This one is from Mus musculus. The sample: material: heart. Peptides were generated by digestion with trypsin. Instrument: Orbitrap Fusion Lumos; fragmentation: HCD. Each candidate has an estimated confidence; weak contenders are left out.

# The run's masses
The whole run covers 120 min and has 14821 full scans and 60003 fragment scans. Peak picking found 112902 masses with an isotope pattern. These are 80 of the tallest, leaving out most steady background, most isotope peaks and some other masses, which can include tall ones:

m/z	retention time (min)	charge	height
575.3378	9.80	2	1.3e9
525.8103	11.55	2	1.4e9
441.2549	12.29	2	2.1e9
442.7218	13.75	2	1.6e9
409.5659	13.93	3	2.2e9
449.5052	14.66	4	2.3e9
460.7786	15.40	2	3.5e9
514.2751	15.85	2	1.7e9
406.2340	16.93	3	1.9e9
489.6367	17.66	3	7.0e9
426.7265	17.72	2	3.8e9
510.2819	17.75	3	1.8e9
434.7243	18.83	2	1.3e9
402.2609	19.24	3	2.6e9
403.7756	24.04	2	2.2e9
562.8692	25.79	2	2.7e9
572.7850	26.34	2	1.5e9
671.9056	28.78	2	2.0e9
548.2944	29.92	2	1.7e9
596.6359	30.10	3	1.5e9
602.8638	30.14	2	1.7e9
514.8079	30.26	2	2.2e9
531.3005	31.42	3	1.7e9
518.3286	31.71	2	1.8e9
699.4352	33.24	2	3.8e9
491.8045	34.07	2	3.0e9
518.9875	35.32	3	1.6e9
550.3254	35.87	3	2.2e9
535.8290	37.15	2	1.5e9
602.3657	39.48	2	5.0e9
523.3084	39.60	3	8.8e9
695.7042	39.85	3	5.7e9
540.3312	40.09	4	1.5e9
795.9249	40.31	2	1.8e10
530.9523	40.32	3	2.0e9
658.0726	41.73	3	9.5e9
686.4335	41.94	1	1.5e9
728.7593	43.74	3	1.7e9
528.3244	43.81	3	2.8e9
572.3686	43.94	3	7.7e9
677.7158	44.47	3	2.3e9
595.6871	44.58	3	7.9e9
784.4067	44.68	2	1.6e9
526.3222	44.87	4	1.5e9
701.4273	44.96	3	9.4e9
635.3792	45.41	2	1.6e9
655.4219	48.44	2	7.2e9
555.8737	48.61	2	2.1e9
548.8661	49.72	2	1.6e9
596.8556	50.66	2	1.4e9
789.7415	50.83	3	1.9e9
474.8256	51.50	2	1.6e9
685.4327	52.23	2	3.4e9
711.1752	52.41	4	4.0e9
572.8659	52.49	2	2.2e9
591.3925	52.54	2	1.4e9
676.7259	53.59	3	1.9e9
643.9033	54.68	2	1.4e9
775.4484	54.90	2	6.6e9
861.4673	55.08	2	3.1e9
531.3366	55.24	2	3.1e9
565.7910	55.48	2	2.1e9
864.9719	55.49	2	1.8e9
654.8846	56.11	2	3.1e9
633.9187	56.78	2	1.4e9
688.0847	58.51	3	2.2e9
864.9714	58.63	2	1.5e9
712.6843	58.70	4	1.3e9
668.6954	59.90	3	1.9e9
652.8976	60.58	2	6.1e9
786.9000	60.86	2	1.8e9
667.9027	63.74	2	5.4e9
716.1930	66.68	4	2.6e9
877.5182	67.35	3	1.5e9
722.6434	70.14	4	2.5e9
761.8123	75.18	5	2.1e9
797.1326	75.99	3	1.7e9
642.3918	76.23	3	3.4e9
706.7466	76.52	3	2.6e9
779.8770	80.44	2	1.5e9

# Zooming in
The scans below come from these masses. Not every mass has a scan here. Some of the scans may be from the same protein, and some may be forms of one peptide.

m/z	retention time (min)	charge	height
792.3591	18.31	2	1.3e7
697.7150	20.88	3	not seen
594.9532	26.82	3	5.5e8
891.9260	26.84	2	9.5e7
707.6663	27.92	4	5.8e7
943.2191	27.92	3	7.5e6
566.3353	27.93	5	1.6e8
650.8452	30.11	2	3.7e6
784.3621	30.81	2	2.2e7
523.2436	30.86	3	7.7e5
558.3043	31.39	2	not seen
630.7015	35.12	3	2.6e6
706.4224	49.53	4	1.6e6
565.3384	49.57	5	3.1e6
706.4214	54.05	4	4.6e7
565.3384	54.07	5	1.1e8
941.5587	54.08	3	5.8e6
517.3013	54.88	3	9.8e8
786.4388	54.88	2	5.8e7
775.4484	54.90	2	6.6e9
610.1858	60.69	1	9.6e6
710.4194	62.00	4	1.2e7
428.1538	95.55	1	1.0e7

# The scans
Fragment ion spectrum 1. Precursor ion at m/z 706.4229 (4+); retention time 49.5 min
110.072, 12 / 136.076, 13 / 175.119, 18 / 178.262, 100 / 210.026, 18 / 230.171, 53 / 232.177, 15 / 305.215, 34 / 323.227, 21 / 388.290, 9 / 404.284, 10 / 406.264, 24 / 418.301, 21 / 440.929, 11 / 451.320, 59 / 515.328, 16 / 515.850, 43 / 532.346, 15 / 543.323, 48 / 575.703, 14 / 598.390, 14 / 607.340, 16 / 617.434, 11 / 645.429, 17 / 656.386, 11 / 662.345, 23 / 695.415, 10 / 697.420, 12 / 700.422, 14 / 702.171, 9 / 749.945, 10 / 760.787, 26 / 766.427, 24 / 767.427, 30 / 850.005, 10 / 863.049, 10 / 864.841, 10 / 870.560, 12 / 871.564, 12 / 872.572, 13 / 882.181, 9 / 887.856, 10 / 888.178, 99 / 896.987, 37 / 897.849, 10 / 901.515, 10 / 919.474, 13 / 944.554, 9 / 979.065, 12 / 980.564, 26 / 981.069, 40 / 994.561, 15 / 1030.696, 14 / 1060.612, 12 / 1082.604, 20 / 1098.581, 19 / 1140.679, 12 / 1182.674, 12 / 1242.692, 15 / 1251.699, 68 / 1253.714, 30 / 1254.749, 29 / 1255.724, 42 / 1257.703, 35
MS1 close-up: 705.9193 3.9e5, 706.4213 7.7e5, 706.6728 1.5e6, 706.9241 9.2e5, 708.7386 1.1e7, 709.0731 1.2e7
Sequences that fit:
#1 [TMTpro]-THPETLDK[TMTpro]FDK[TMTpro]FK[TMTpro] (very strong)
Protein: Myoglobin (Mb, P04247)
Peaks accounted for: 110.07 = Imm-H, 305.22 = intact tag, 406.26 = b1, 451.32 = y1, 515.33 = a2, 515.85 = y3++, 543.32 = b2, 575.70 = y6+++, 598.39 = y2, 702.17 = p-NH3++++, 760.79 = y11+++, 863.05 = y6++, 896.99 = b10++, 1030.70 = y3, 1098.58 = b7, 1140.68 = y11++

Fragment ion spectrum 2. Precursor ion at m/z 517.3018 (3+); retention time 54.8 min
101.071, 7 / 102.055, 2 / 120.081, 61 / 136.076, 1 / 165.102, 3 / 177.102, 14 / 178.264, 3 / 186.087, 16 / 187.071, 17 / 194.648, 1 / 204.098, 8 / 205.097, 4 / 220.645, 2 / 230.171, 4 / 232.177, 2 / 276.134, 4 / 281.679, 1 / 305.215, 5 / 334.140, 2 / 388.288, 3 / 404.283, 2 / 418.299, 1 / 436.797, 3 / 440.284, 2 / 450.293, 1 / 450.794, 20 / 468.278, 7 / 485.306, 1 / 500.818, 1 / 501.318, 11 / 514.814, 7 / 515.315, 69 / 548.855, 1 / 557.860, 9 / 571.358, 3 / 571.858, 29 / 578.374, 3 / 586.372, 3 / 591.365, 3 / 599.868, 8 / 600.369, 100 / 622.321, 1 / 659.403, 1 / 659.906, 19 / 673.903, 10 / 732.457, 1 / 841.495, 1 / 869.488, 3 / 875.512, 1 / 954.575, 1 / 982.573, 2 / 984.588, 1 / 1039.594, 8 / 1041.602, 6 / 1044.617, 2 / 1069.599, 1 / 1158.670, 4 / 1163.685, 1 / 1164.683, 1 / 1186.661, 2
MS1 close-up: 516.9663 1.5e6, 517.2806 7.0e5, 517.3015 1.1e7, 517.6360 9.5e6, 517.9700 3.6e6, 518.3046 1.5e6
Sequences that fit:
#1 [TMTpro]-YK[TMTpro]ELGFQG (very strong)
Protein: Myoglobin (Mb, P04247)
Peaks accounted for: 101.07 = Imm-Q, 102.06 = Imm-E, 120.08 = Imm-F, 136.08 = Imm-Y, 177.10 = int GF-CO, 186.09 = y2-H2O, 187.07 = y2-NH3, 204.10 = y2, 205.10 = int GF, 276.13 = int FQ, 305.22 = intact tag, 334.14 = y3-NH3, 440.28 = a1, 450.79 = b2++, 468.28 = b1, 515.32 = b3++, 571.86 = b4++, 591.37 = b5-H2O++, 600.37 = b5++, 673.90 = b6++, 732.46 = int K[TMTpro]ELG

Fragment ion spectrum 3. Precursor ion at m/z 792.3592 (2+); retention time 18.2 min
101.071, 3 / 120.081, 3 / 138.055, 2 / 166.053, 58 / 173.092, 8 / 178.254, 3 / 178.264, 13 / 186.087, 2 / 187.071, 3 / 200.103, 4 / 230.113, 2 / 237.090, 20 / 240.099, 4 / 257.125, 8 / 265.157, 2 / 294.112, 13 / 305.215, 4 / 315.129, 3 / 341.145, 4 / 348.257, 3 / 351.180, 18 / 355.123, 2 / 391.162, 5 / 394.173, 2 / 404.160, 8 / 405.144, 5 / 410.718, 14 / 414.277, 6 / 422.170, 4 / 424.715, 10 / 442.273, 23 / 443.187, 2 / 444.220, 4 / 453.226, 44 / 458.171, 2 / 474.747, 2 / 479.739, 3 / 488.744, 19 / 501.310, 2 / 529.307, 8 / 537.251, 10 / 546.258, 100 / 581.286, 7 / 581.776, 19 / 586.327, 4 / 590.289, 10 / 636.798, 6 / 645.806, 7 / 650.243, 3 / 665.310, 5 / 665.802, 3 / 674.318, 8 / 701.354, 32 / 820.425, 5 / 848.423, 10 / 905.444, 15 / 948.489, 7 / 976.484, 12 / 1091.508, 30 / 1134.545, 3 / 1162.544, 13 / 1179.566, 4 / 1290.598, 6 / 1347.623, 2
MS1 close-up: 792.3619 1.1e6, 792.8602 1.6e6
Sequences that fit:
#1 [TMTpro]-HSGDFGADAQGAM[Oxidation] (very strong)
Protein: Myoglobin (Mb, P04247)
Peaks accounted for: 101.07 = Imm-Q, 120.08 = Imm-F, 166.05 = y1, 173.09 = y2-CH4SO, 186.09 = int QG, 187.07 = int AD, 200.10 = int AQ, 230.11 = y3-CH4SO, 237.09 = y2, 257.13 = int AQG, 294.11 = y3, 305.22 = intact tag, 315.13 = int DAQ, 391.16 = int DFGA, 404.16 = y4-H2O, 405.14 = y4-NH3, 414.28 = a1, 422.17 = y4, 442.27 = b1, 444.22 = b6-H2O++, 453.23 = b6++, 479.74 = b7-H2O++, 488.74 = b7++, 501.31 = a2, 529.31 = b2, 537.25 = b8-H2O++, 546.26 = b8++, 581.78 = b9++, 586.33 = b3, 636.80 = b10-H2O++, 645.81 = b10++, 665.31 = b11-H2O++, 665.80 = b11-NH3++, 674.32 = b11++, 701.35 = b4, 820.43 = a5, 848.42 = b5, 905.44 = b6, 948.49 = a7, 976.48 = b7, 1091.51 = b8, 1134.55 = a9, 1162.54 = b9, 1290.60 = b10, 1347.62 = b11

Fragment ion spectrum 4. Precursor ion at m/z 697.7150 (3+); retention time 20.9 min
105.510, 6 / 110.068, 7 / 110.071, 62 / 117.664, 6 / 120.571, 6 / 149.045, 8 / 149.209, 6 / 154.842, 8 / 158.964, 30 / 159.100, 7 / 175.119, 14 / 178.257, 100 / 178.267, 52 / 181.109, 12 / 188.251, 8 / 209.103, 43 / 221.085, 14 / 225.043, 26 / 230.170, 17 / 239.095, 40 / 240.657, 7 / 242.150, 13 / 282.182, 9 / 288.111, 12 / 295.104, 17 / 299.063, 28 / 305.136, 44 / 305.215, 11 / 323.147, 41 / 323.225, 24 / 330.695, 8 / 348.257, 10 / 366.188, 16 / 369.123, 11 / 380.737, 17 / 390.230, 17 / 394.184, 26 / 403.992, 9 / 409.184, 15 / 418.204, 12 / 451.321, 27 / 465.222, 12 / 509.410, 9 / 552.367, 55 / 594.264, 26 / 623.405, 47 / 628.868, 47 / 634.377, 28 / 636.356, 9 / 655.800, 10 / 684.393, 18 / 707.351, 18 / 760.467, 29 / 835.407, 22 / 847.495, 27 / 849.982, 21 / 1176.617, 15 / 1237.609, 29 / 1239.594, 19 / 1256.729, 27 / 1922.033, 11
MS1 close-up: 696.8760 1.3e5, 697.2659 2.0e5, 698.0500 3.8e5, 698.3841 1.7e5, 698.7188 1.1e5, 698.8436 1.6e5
Sequences that fit:
#1 GQHAAEIQPLAQSHATK[TMTpro] (very strong)
Protein: Myoglobin (Mb, P04247)
Peaks accounted for: 110.07 = Imm-H, 181.11 = int HA-CO, 209.10 = int HA, 242.15 = int IQ, 282.18 = int PLA, 305.14 = b3-H2O, 305.22 = intact tag, 323.15 = b3, 366.19 = a4, 380.74 = y4++, 394.18 = b4, 409.18 = int HAAE, 418.20 = b8++, 451.32 = y1, 465.22 = b5, 552.37 = y2, 594.26 = b6, 623.41 = y3, 628.87 = y9++, 707.35 = b7, 760.47 = y4, 835.41 = b8, 847.50 = y5, 1256.73 = y9

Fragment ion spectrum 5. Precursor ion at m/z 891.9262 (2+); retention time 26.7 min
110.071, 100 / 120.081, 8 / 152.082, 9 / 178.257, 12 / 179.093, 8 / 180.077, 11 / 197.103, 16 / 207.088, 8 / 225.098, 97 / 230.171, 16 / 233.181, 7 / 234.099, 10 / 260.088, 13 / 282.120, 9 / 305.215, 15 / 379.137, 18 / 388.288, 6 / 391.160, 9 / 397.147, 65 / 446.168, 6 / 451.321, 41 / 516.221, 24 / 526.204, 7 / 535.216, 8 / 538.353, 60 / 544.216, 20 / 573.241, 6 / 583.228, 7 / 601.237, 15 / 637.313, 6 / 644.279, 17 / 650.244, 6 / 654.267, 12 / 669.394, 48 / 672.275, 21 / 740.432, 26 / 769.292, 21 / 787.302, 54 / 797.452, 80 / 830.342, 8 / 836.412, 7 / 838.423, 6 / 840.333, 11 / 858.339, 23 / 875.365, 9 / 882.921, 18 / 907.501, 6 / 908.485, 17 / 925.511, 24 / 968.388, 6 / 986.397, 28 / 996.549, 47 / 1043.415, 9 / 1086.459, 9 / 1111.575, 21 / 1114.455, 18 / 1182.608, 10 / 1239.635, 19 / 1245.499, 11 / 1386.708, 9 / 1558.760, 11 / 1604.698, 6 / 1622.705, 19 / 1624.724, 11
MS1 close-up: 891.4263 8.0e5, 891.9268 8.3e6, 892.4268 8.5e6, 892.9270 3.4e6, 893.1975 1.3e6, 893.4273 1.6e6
Sequences that fit:
#1 HSGDFGADAQGAMSK[TMTpro] (very strong)
Protein: Myoglobin (Mb, P04247)
Peaks accounted for: 110.07 = Imm-H, 120.08 = Imm-F, 197.10 = a2, 207.09 = b2-H2O, 225.10 = b2, 260.09 = int SGD, 282.12 = b3, 305.22 = intact tag, 379.14 = b4-H2O, 391.16 = int DFGA, 397.15 = b4, 451.32 = y1, 516.22 = a5, 526.20 = b5-H2O, 538.35 = y2, 544.22 = b5, 573.24 = a6, 583.23 = b6-H2O, 601.24 = b6, 644.28 = a7, 654.27 = b7-H2O, 669.39 = y3, 672.28 = b7, 740.43 = y4, 769.29 = b8-H2O, 787.30 = b8, 797.45 = y5, 830.34 = a9, 840.33 = b9-H2O, 858.34 = b9, 882.92 = p-H2O++, 907.50 = y6-H2O, 908.49 = y6-NH3, 925.51 = y6, 968.39 = b10-H2O, 986.40 = b10, 996.55 = y7, 1043.42 = b11, 1086.46 = a12, 1111.58 = y8, 1114.46 = b12, 1182.61 = y9, 1239.64 = y10, 1245.50 = b13, 1386.71 = y11, 1558.76 = y13

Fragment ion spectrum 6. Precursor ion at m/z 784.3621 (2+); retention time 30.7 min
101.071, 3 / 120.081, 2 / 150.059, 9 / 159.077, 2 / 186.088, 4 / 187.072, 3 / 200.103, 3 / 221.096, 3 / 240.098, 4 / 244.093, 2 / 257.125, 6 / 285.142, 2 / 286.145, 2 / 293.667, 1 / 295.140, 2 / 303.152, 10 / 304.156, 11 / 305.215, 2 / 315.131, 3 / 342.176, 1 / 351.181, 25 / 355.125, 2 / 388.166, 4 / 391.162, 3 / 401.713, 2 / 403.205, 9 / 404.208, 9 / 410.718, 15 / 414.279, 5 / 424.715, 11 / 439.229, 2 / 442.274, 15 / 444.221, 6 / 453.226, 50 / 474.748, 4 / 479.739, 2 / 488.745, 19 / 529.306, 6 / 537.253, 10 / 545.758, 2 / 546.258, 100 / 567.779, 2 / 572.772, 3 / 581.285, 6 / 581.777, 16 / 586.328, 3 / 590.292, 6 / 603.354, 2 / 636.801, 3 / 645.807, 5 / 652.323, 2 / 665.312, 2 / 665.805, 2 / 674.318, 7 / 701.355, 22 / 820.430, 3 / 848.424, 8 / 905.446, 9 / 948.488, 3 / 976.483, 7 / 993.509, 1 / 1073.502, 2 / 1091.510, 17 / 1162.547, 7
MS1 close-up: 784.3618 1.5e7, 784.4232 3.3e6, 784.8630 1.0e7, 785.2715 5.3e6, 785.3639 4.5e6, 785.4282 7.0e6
Relative to scan 3, this peptide measures about 15.99 Da lighter. Shared peaks include that scan's b7, b7++, b8, b8++, b9, b9++, b10++ and b11++. Shifted by that mass: scan 3's y1 to 150.06, y2 to 221.10.
Sequences that fit:
#1 [TMTpro]-HSGDFGADAQGAM (very strong)
Protein: Myoglobin (Mb, P04247)
Peaks accounted for: 101.07 = Imm-Q, 120.08 = Imm-F, 150.06 = y1, 159.08 = int AD-CO, 186.09 = int QG, 187.07 = int AD, 200.10 = int AQ, 221.10 = y2, 244.09 = int GAD, 257.13 = int AQG, 305.22 = intact tag, 315.13 = int DAQ, 388.17 = y4-H2O, 391.16 = int DFGA, 414.28 = a1, 442.27 = b1, 444.22 = b6-H2O++, 453.23 = b6++, 479.74 = b7-H2O++, 488.75 = b7++, 529.31 = b2, 537.25 = b8-H2O++, 546.26 = b8++, 572.77 = b9-H2O++, 581.78 = b9++, 586.33 = b3, 636.80 = b10-H2O++, 645.81 = b10++, 665.31 = b11-H2O++, 665.81 = b11-NH3++, 674.32 = b11++, 701.36 = b4, 820.43 = a5, 848.42 = b5, 905.45 = b6, 948.49 = a7, 976.48 = b7, 1073.50 = b8-H2O, 1091.51 = b8, 1162.55 = b9

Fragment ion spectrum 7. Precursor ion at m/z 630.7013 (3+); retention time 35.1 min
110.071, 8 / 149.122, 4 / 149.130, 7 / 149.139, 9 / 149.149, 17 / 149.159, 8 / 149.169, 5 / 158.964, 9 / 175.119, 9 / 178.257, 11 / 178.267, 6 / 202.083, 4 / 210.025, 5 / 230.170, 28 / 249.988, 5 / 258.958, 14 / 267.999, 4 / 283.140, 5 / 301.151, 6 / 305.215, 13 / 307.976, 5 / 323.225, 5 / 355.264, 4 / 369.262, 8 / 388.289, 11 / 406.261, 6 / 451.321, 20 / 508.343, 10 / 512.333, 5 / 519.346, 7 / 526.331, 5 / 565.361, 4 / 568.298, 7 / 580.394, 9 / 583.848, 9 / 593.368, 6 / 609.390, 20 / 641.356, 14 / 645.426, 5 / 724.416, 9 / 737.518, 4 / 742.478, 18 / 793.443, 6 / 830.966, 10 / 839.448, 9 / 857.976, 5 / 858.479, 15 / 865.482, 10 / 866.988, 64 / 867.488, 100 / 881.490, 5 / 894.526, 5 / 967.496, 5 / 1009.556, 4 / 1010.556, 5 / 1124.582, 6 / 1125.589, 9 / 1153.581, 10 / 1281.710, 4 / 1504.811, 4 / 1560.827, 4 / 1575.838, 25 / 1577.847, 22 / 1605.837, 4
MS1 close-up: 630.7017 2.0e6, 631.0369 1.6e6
Sequences that fit:
#1 [TMTpro]-K[TMTpro]WQDDTGK[TMTpro] (very strong)
Protein: Large ribosomal subunit protein uL3 (Rpl3, P27659)
Peaks accounted for: 305.22 = intact tag, 369.26 = b1++, 451.32 = y1, 508.34 = y2, 526.33 = b3++, 583.85 = b4++, 609.39 = y3, 641.36 = b5++, 724.42 = y4, 737.52 = b1, 839.45 = y5, 967.50 = y6, 1153.58 = y7, 1281.71 = b5

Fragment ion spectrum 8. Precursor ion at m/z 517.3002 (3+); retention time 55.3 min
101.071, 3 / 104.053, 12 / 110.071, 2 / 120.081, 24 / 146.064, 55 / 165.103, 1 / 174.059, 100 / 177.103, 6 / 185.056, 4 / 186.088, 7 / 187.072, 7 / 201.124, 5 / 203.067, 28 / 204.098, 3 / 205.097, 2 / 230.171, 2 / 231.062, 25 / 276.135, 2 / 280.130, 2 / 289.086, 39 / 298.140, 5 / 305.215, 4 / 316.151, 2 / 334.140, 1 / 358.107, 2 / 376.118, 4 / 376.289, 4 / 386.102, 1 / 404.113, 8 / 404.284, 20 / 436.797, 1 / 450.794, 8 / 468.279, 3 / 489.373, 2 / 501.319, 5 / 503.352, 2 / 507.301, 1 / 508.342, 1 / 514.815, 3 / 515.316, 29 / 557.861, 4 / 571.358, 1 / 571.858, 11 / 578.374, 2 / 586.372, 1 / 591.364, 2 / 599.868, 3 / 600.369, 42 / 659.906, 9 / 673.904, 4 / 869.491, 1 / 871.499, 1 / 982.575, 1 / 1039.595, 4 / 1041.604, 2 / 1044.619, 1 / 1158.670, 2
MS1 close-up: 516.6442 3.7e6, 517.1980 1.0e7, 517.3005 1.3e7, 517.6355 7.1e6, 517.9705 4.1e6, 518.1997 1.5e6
Same precursor as scan 2. The peaks in common include scan 2's b1, b2++, b3++, b4++, b5++, b6++ and y2.
Sequences that fit:
#1 [TMTpro]-YK[TMTpro]ELGFQG (very strong)
Protein: Myoglobin (Mb, P04247)
Peaks accounted for: 101.07 = Imm-Q, 120.08 = Imm-F, 186.09 = y2-H2O, 187.07 = y2-NH3, 204.10 = y2, 305.22 = intact tag, 334.14 = y3-NH3, 450.79 = b2++, 468.28 = b1, 515.32 = b3++, 571.86 = b4++, 591.36 = b5-H2O++, 600.37 = b5++, 673.90 = b6++

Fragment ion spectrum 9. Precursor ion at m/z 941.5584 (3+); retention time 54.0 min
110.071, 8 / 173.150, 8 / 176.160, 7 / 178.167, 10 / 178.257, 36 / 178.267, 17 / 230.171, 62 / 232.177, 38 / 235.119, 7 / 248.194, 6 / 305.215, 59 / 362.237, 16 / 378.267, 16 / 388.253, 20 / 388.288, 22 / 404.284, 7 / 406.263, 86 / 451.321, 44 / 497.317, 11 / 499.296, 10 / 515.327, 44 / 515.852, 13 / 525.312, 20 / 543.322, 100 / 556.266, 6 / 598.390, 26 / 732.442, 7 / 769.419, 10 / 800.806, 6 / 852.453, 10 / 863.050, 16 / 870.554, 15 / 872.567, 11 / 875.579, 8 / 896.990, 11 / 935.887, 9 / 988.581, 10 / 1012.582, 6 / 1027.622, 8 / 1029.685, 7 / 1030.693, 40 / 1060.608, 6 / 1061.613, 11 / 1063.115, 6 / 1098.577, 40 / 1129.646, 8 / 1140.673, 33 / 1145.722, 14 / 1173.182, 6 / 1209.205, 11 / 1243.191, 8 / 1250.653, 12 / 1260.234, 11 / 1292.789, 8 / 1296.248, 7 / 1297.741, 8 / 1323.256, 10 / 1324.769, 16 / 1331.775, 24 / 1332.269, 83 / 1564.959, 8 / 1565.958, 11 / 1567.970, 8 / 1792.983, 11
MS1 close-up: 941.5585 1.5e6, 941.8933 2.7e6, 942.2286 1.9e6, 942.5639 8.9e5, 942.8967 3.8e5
The same neutral mass as scan 1, at another charge, but 4 min later. Recurring here: that scan's b7, b10++, y1, y2, y3, y3++, y6++ and y11++.
Sequences that fit:
#1 [TMTpro]-THPETLDK[TMTpro]FDK[TMTpro]FK[TMTpro] (very strong)
Protein: Myoglobin (Mb, P04247)
Peaks accounted for: 110.07 = Imm-H, 235.12 = int HP, 305.22 = intact tag, 378.27 = a1, 406.26 = b1, 451.32 = y1, 515.33 = a2, 515.85 = y3++, 525.31 = b2-H2O, 543.32 = b2, 556.27 = int PETLD, 598.39 = y2, 769.42 = b4, 852.45 = b5-H2O, 863.05 = y6++, 896.99 = b10++, 935.89 = p-NH3+++, 1027.62 = y9++, 1030.69 = y3, 1098.58 = b7, 1140.67 = y11++, 1145.72 = y4, 1209.21 = y12++, 1292.79 = y5, 1792.98 = b10

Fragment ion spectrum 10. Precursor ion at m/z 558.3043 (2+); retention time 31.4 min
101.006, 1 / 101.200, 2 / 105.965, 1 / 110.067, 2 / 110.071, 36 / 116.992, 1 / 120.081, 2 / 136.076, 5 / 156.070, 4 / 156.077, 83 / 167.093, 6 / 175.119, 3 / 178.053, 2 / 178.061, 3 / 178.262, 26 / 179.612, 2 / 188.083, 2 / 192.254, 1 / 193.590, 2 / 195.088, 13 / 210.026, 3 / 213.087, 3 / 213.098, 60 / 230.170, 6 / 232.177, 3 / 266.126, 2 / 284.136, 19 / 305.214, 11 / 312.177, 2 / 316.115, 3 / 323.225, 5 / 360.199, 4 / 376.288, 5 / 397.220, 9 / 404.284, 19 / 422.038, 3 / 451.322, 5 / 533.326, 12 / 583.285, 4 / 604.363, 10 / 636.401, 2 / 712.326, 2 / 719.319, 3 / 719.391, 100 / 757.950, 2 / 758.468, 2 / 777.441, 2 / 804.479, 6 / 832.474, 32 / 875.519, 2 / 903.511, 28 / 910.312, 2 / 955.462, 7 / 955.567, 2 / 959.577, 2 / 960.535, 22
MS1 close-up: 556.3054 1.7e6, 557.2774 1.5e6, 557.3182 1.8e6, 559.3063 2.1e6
Sequences that fit:
#1 [TMTpro]-VEADLAGH (moderate)
#2 [TMTpro]-VEADIAGH (very weak)
The I/L forms fit the peaks equally well.
Protein: Myoglobin (Mb, P04247)
Peaks accounted for, assuming the first: 110.07 = Imm-H, 156.08 = y1, 195.09 = y2-H2O, 213.10 = y2, 266.13 = y3-H2O, 284.14 = y3, 305.21 = intact tag, 316.12 = int EAD, 376.29 = a1, 397.22 = y4, 404.28 = b1, 533.33 = b2, 583.29 = y6, 604.36 = b3, 712.33 = y7, 719.39 = b4, 804.48 = a5, 832.47 = b5, 875.52 = a6, 903.51 = b6, 960.54 = b7

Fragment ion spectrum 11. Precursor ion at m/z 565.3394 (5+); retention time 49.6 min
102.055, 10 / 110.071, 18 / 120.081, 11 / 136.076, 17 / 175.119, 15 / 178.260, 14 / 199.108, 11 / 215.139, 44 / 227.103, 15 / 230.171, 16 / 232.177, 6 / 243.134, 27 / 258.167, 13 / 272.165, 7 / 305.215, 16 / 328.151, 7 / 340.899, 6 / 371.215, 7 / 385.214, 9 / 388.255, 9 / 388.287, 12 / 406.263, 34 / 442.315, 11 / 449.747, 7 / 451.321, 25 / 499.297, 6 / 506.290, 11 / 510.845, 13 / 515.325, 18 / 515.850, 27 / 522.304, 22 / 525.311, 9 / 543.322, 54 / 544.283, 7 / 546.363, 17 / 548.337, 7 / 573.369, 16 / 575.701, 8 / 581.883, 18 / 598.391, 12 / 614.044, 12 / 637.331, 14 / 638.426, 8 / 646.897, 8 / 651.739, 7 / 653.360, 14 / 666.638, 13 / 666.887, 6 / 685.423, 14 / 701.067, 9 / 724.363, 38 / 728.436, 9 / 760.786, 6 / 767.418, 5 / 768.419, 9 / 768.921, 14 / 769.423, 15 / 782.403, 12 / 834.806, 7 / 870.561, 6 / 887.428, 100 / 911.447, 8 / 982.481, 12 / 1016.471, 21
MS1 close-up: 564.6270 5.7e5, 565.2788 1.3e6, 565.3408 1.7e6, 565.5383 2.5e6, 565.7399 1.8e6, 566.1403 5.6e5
The same neutral mass as scan 1, in a different charge state and at about the same time. Recurring here: scan 1's b1, b2, y1, y2, y3++, y6+++ and y11+++.
Sequences that fit:
#1 [TMTpro]-THPETLDK[TMTpro]FDK[TMTpro]FK[TMTpro] (very strong)
Protein: Myoglobin (Mb, P04247)
Peaks accounted for: 102.06 = Imm-E, 110.07 = Imm-H, 120.08 = Imm-F, 272.17 = b2++, 305.22 = intact tag, 328.15 = int PET, 385.21 = b4++, 406.26 = b1, 451.32 = y1, 515.33 = a2, 515.85 = y3++, 525.31 = b2-H2O, 543.32 = b2, 573.37 = y4++, 575.70 = y6+++, 598.39 = y2, 614.04 = y7+++, 646.90 = y5++, 651.74 = y8+++, 685.42 = y9+++, 728.44 = y10+++, 760.79 = y11+++, 769.42 = b4

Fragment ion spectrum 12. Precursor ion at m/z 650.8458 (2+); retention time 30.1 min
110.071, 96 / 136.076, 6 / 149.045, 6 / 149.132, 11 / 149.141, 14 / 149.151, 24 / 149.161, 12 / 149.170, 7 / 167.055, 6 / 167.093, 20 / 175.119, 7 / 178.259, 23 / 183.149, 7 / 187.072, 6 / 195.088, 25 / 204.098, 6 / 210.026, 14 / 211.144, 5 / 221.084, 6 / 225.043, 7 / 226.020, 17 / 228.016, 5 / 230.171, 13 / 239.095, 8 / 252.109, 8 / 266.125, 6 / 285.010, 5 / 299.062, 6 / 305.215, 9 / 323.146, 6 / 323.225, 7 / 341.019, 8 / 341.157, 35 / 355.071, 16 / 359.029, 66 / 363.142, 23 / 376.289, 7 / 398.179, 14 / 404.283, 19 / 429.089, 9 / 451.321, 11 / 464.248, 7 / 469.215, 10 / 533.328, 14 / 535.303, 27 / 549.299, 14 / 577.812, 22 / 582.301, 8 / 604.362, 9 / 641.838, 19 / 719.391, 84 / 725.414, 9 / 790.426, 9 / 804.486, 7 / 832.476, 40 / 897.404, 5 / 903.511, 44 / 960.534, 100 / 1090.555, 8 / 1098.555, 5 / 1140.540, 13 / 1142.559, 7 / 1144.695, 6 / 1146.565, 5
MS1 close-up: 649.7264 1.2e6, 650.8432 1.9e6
Sequences that fit:
#1 [TMTpro]-VEADLAGHGQ (moderate)
#2 [TMTpro]-VEADIAGHGQ (very weak)
The I/L forms fit the peaks equally well.
Protein: Myoglobin (Mb, P04247)
Peaks accounted for, assuming the first: 110.07 = Imm-H, 167.09 = int GH-CO, 187.07 = y2-NH3, 195.09 = int GH, 204.10 = y2, 252.11 = int GHG, 266.13 = int AGH, 305.22 = intact tag, 323.15 = y3-H2O, 341.16 = y3, 376.29 = a1, 398.18 = y4, 404.28 = b1, 469.22 = y5, 533.33 = b2, 549.30 = b8++, 577.81 = b9++, 582.30 = y6, 604.36 = b3, 641.84 = p-H2O++, 719.39 = b4, 832.48 = b5, 897.40 = y9, 903.51 = b6, 960.53 = b7

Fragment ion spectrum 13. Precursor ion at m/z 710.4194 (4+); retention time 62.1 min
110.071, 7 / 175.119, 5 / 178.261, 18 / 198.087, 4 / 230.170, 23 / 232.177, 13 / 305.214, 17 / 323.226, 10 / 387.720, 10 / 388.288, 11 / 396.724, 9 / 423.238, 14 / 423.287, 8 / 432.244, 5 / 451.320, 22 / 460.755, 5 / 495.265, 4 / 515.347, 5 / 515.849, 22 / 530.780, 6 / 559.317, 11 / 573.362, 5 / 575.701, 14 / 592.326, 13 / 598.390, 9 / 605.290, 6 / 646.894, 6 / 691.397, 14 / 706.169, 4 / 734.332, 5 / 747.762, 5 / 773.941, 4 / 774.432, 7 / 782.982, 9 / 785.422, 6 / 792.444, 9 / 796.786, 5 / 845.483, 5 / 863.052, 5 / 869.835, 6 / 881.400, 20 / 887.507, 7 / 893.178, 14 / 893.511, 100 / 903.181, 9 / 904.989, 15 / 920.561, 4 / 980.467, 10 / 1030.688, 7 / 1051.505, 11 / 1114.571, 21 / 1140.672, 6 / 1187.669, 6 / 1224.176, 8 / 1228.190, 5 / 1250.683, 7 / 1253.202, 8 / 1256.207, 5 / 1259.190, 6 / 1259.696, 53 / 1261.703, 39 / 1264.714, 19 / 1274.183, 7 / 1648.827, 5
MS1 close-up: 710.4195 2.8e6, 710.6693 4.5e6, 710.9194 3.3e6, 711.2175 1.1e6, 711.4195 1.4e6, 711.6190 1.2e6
Compared with scan 1, the neutral mass is about 15.99 Da heavier. Recurring here: that scan's y1, y2, y3, y3++, y6++, y6+++ and y11++. Moved by the same mass, divided by the ion's charge: scan 1's b2 to 559.32, b7 to 1114.57, b10++ to 904.99.
Sequences that fit:
#1 [TMTpro]-TH[Oxidation]PETLDK[TMTpro]FDK[TMTpro]FK[TMTpro] (moderate)
Protein: Myoglobin (Mb, P04247), if the peptide is right
Peaks accounted for: 110.07 = Imm-H, 305.21 = intact tag, 451.32 = y1, 515.85 = y3++, 559.32 = b2, 573.36 = y4++, 575.70 = y6+++, 598.39 = y2, 646.89 = y5++, 706.17 = p-NH3++++, 747.76 = b11+++, 773.94 = b8++, 796.79 = b12+++, 863.05 = y6++, 904.99 = b10++, 920.56 = y7++, 1030.69 = y3, 1114.57 = b7, 1140.67 = y11++

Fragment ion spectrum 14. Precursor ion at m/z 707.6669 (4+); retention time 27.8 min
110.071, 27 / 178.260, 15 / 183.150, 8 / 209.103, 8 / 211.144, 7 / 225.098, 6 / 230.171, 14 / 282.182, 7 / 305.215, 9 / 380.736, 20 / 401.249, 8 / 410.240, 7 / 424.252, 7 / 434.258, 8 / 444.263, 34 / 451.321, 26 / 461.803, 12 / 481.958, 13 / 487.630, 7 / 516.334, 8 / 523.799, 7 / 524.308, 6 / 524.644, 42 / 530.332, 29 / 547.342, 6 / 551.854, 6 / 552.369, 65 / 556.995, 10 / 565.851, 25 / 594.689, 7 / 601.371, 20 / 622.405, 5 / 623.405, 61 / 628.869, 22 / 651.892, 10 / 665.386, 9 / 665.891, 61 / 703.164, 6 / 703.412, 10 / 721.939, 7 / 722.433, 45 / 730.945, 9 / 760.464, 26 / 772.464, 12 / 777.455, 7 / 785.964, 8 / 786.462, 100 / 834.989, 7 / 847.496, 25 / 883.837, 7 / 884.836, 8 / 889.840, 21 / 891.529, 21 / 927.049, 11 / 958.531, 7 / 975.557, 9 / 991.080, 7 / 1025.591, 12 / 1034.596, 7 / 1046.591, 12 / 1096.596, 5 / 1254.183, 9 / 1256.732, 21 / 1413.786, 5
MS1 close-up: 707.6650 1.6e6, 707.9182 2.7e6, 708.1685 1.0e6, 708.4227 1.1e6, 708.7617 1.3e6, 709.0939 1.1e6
Relative to scan 4, this peptide measures about 736.52 Da heavier. Recurring here: scan 4's y1, y2, y3, y4, y4++, y5, y9 and y9++. Moved by the same mass, divided by the ion's charge: that scan's b8++ to 786.46 (b9++ here).
Sequences that fit:
#1 [TMTpro]-K[TMTpro]GQHAAEIQPLAQSHATK[TMTpro] (very strong)
Protein: Myoglobin (Mb, P04247)
Peaks accounted for: 110.07 = Imm-H, 183.15 = int PL-CO, 209.10 = int HA, 211.14 = int PL, 225.10 = int SH, 282.18 = int PLA, 305.22 = intact tag, 380.74 = y4++, 401.25 = b6+++, 410.24 = int QPLA, 424.25 = y5++, 444.26 = b7+++, 451.32 = y1, 461.80 = b3++, 481.96 = b8+++, 523.80 = y7++, 524.64 = b9+++, 530.33 = b4++, 552.37 = y2, 557.00 = b10+++, 565.85 = b5++, 594.69 = b11+++, 601.37 = b6++, 623.41 = y3, 628.87 = y9++, 665.89 = b7++, 703.16 = p-H2O++++, 703.41 = p-NH3++++, 722.43 = b8++, 760.46 = y4, 777.46 = b9-H2O++, 786.46 = b9++, 834.99 = b10++, 847.50 = y5, 891.53 = b11++, 927.05 = b12++, 958.53 = y6-NH3, 975.56 = y6, 991.08 = b13++, 1025.59 = b14-H2O++, 1034.60 = b14++, 1046.59 = y7, 1256.73 = y9

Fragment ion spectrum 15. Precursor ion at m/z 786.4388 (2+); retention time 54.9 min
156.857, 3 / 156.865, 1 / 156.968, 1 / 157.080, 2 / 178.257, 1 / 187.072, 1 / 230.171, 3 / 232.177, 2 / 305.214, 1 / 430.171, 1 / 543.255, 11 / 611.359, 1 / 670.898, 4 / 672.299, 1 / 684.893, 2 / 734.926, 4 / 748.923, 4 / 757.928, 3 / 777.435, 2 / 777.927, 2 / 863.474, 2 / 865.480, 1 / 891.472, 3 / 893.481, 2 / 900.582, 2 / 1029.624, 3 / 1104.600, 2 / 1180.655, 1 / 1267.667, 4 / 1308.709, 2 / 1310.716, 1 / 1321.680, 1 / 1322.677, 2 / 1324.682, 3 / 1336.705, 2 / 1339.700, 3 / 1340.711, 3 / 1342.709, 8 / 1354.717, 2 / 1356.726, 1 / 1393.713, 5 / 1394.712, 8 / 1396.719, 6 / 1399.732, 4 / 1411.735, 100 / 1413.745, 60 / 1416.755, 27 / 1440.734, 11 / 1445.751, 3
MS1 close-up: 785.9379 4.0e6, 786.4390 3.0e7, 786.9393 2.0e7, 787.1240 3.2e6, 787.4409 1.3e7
Sequences that fit: unknown

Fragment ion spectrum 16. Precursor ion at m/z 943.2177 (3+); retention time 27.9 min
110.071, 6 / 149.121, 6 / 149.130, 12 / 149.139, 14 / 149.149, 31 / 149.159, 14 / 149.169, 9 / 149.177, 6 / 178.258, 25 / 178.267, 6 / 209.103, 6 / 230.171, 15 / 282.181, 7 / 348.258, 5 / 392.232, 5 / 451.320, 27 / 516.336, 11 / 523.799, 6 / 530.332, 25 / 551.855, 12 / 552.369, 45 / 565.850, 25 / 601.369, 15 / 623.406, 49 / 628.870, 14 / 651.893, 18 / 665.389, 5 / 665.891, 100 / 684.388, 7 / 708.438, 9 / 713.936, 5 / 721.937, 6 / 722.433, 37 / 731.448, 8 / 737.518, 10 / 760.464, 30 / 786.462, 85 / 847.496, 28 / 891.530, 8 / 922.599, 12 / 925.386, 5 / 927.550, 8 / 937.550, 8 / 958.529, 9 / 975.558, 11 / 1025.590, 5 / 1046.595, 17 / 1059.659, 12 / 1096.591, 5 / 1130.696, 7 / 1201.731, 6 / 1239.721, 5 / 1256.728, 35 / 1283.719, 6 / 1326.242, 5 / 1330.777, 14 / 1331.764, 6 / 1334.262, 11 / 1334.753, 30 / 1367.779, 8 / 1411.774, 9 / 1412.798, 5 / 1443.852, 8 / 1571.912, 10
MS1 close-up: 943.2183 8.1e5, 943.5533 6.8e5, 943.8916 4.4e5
The same neutral mass as scan 14, in a different charge state and at about the same time. The peaks in common include scan 14's y3, y4, y5, y6, y7, y7++, y9 and y9++.
Sequences that fit:
#1 [TMTpro]-K[TMTpro]GQHAAEIQPLAQSHATK[TMTpro] (very strong)
Protein: Myoglobin (Mb, P04247)
Peaks accounted for: 110.07 = Imm-H, 209.10 = int HA, 282.18 = int PLA, 451.32 = y1, 523.80 = y7++, 530.33 = b4++, 552.37 = y2, 565.85 = b5++, 601.37 = b6++, 623.41 = y3, 628.87 = y9++, 665.89 = b7++, 684.39 = y10-NH3++, 722.43 = b8++, 737.52 = b1, 760.46 = y4, 786.46 = b9++, 847.50 = y5, 891.53 = b11++, 922.60 = b3, 937.55 = p-NH3+++, 958.53 = y6-NH3, 975.56 = y6, 1025.59 = b14-H2O++, 1046.60 = y7, 1059.66 = b4, 1130.70 = b5, 1201.73 = b6, 1256.73 = y9, 1330.78 = b7, 1443.85 = b8, 1571.91 = b9

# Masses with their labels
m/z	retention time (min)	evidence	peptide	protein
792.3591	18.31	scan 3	[TMTpro]-HSGDFGADAQGAM[Oxidation]	Mb
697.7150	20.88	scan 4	GQHAAEIQPLAQSHATK[TMTpro]	Mb
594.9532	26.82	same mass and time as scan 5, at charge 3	HSGDFGADAQGAMSK[TMTpro]	Mb
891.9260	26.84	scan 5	HSGDFGADAQGAMSK[TMTpro]	Mb
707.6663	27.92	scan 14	[TMTpro]-K[TMTpro]GQHAAEIQPLAQSHATK[TMTpro]	Mb
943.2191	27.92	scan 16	[TMTpro]-K[TMTpro]GQHAAEIQPLAQSHATK[TMTpro]	Mb
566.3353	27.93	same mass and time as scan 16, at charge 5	[TMTpro]-K[TMTpro]GQHAAEIQPLAQSHATK[TMTpro]	Mb
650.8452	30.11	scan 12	[TMTpro]-VEADLAGHGQ (I or L uncertain)	Mb
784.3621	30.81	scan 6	[TMTpro]-HSGDFGADAQGAM	Mb
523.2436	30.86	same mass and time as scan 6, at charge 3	[TMTpro]-HSGDFGADAQGAM	Mb
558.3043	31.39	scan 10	[TMTpro]-VEADLAGH (I or L uncertain)	Mb
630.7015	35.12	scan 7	[TMTpro]-K[TMTpro]WQDDTGK[TMTpro]	Rpl3
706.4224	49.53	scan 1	[TMTpro]-THPETLDK[TMTpro]FDK[TMTpro]FK[TMTpro]	Mb
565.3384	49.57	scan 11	[TMTpro]-THPETLDK[TMTpro]FDK[TMTpro]FK[TMTpro]	Mb
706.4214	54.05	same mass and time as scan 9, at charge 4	[TMTpro]-THPETLDK[TMTpro]FDK[TMTpro]FK[TMTpro]	Mb
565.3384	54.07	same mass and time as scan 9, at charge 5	[TMTpro]-THPETLDK[TMTpro]FDK[TMTpro]FK[TMTpro]	Mb
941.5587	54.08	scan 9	[TMTpro]-THPETLDK[TMTpro]FDK[TMTpro]FK[TMTpro]	Mb
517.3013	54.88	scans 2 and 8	[TMTpro]-YK[TMTpro]ELGFQG	Mb
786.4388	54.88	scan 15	no label	-
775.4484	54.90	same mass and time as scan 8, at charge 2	[TMTpro]-YK[TMTpro]ELGFQG	Mb
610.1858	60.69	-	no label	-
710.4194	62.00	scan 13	[TMTpro]-TH[Oxidation]PETLDK[TMTpro]FDK[TMTpro]FK[TMTpro] (uncertain)	Mb, if the peptide is right
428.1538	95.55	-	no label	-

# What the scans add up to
- Scans 1, 2, 3, 4, 5, 6, 8, 9, 10, 11, 12, 14 and 16: 8 peptides of Myoglobin (Mb, P04247). These scans cover residues 18-27, 36-48, 80-97, 120-134 and 147-154 of its 154 residues. Scan 13 may belong here too.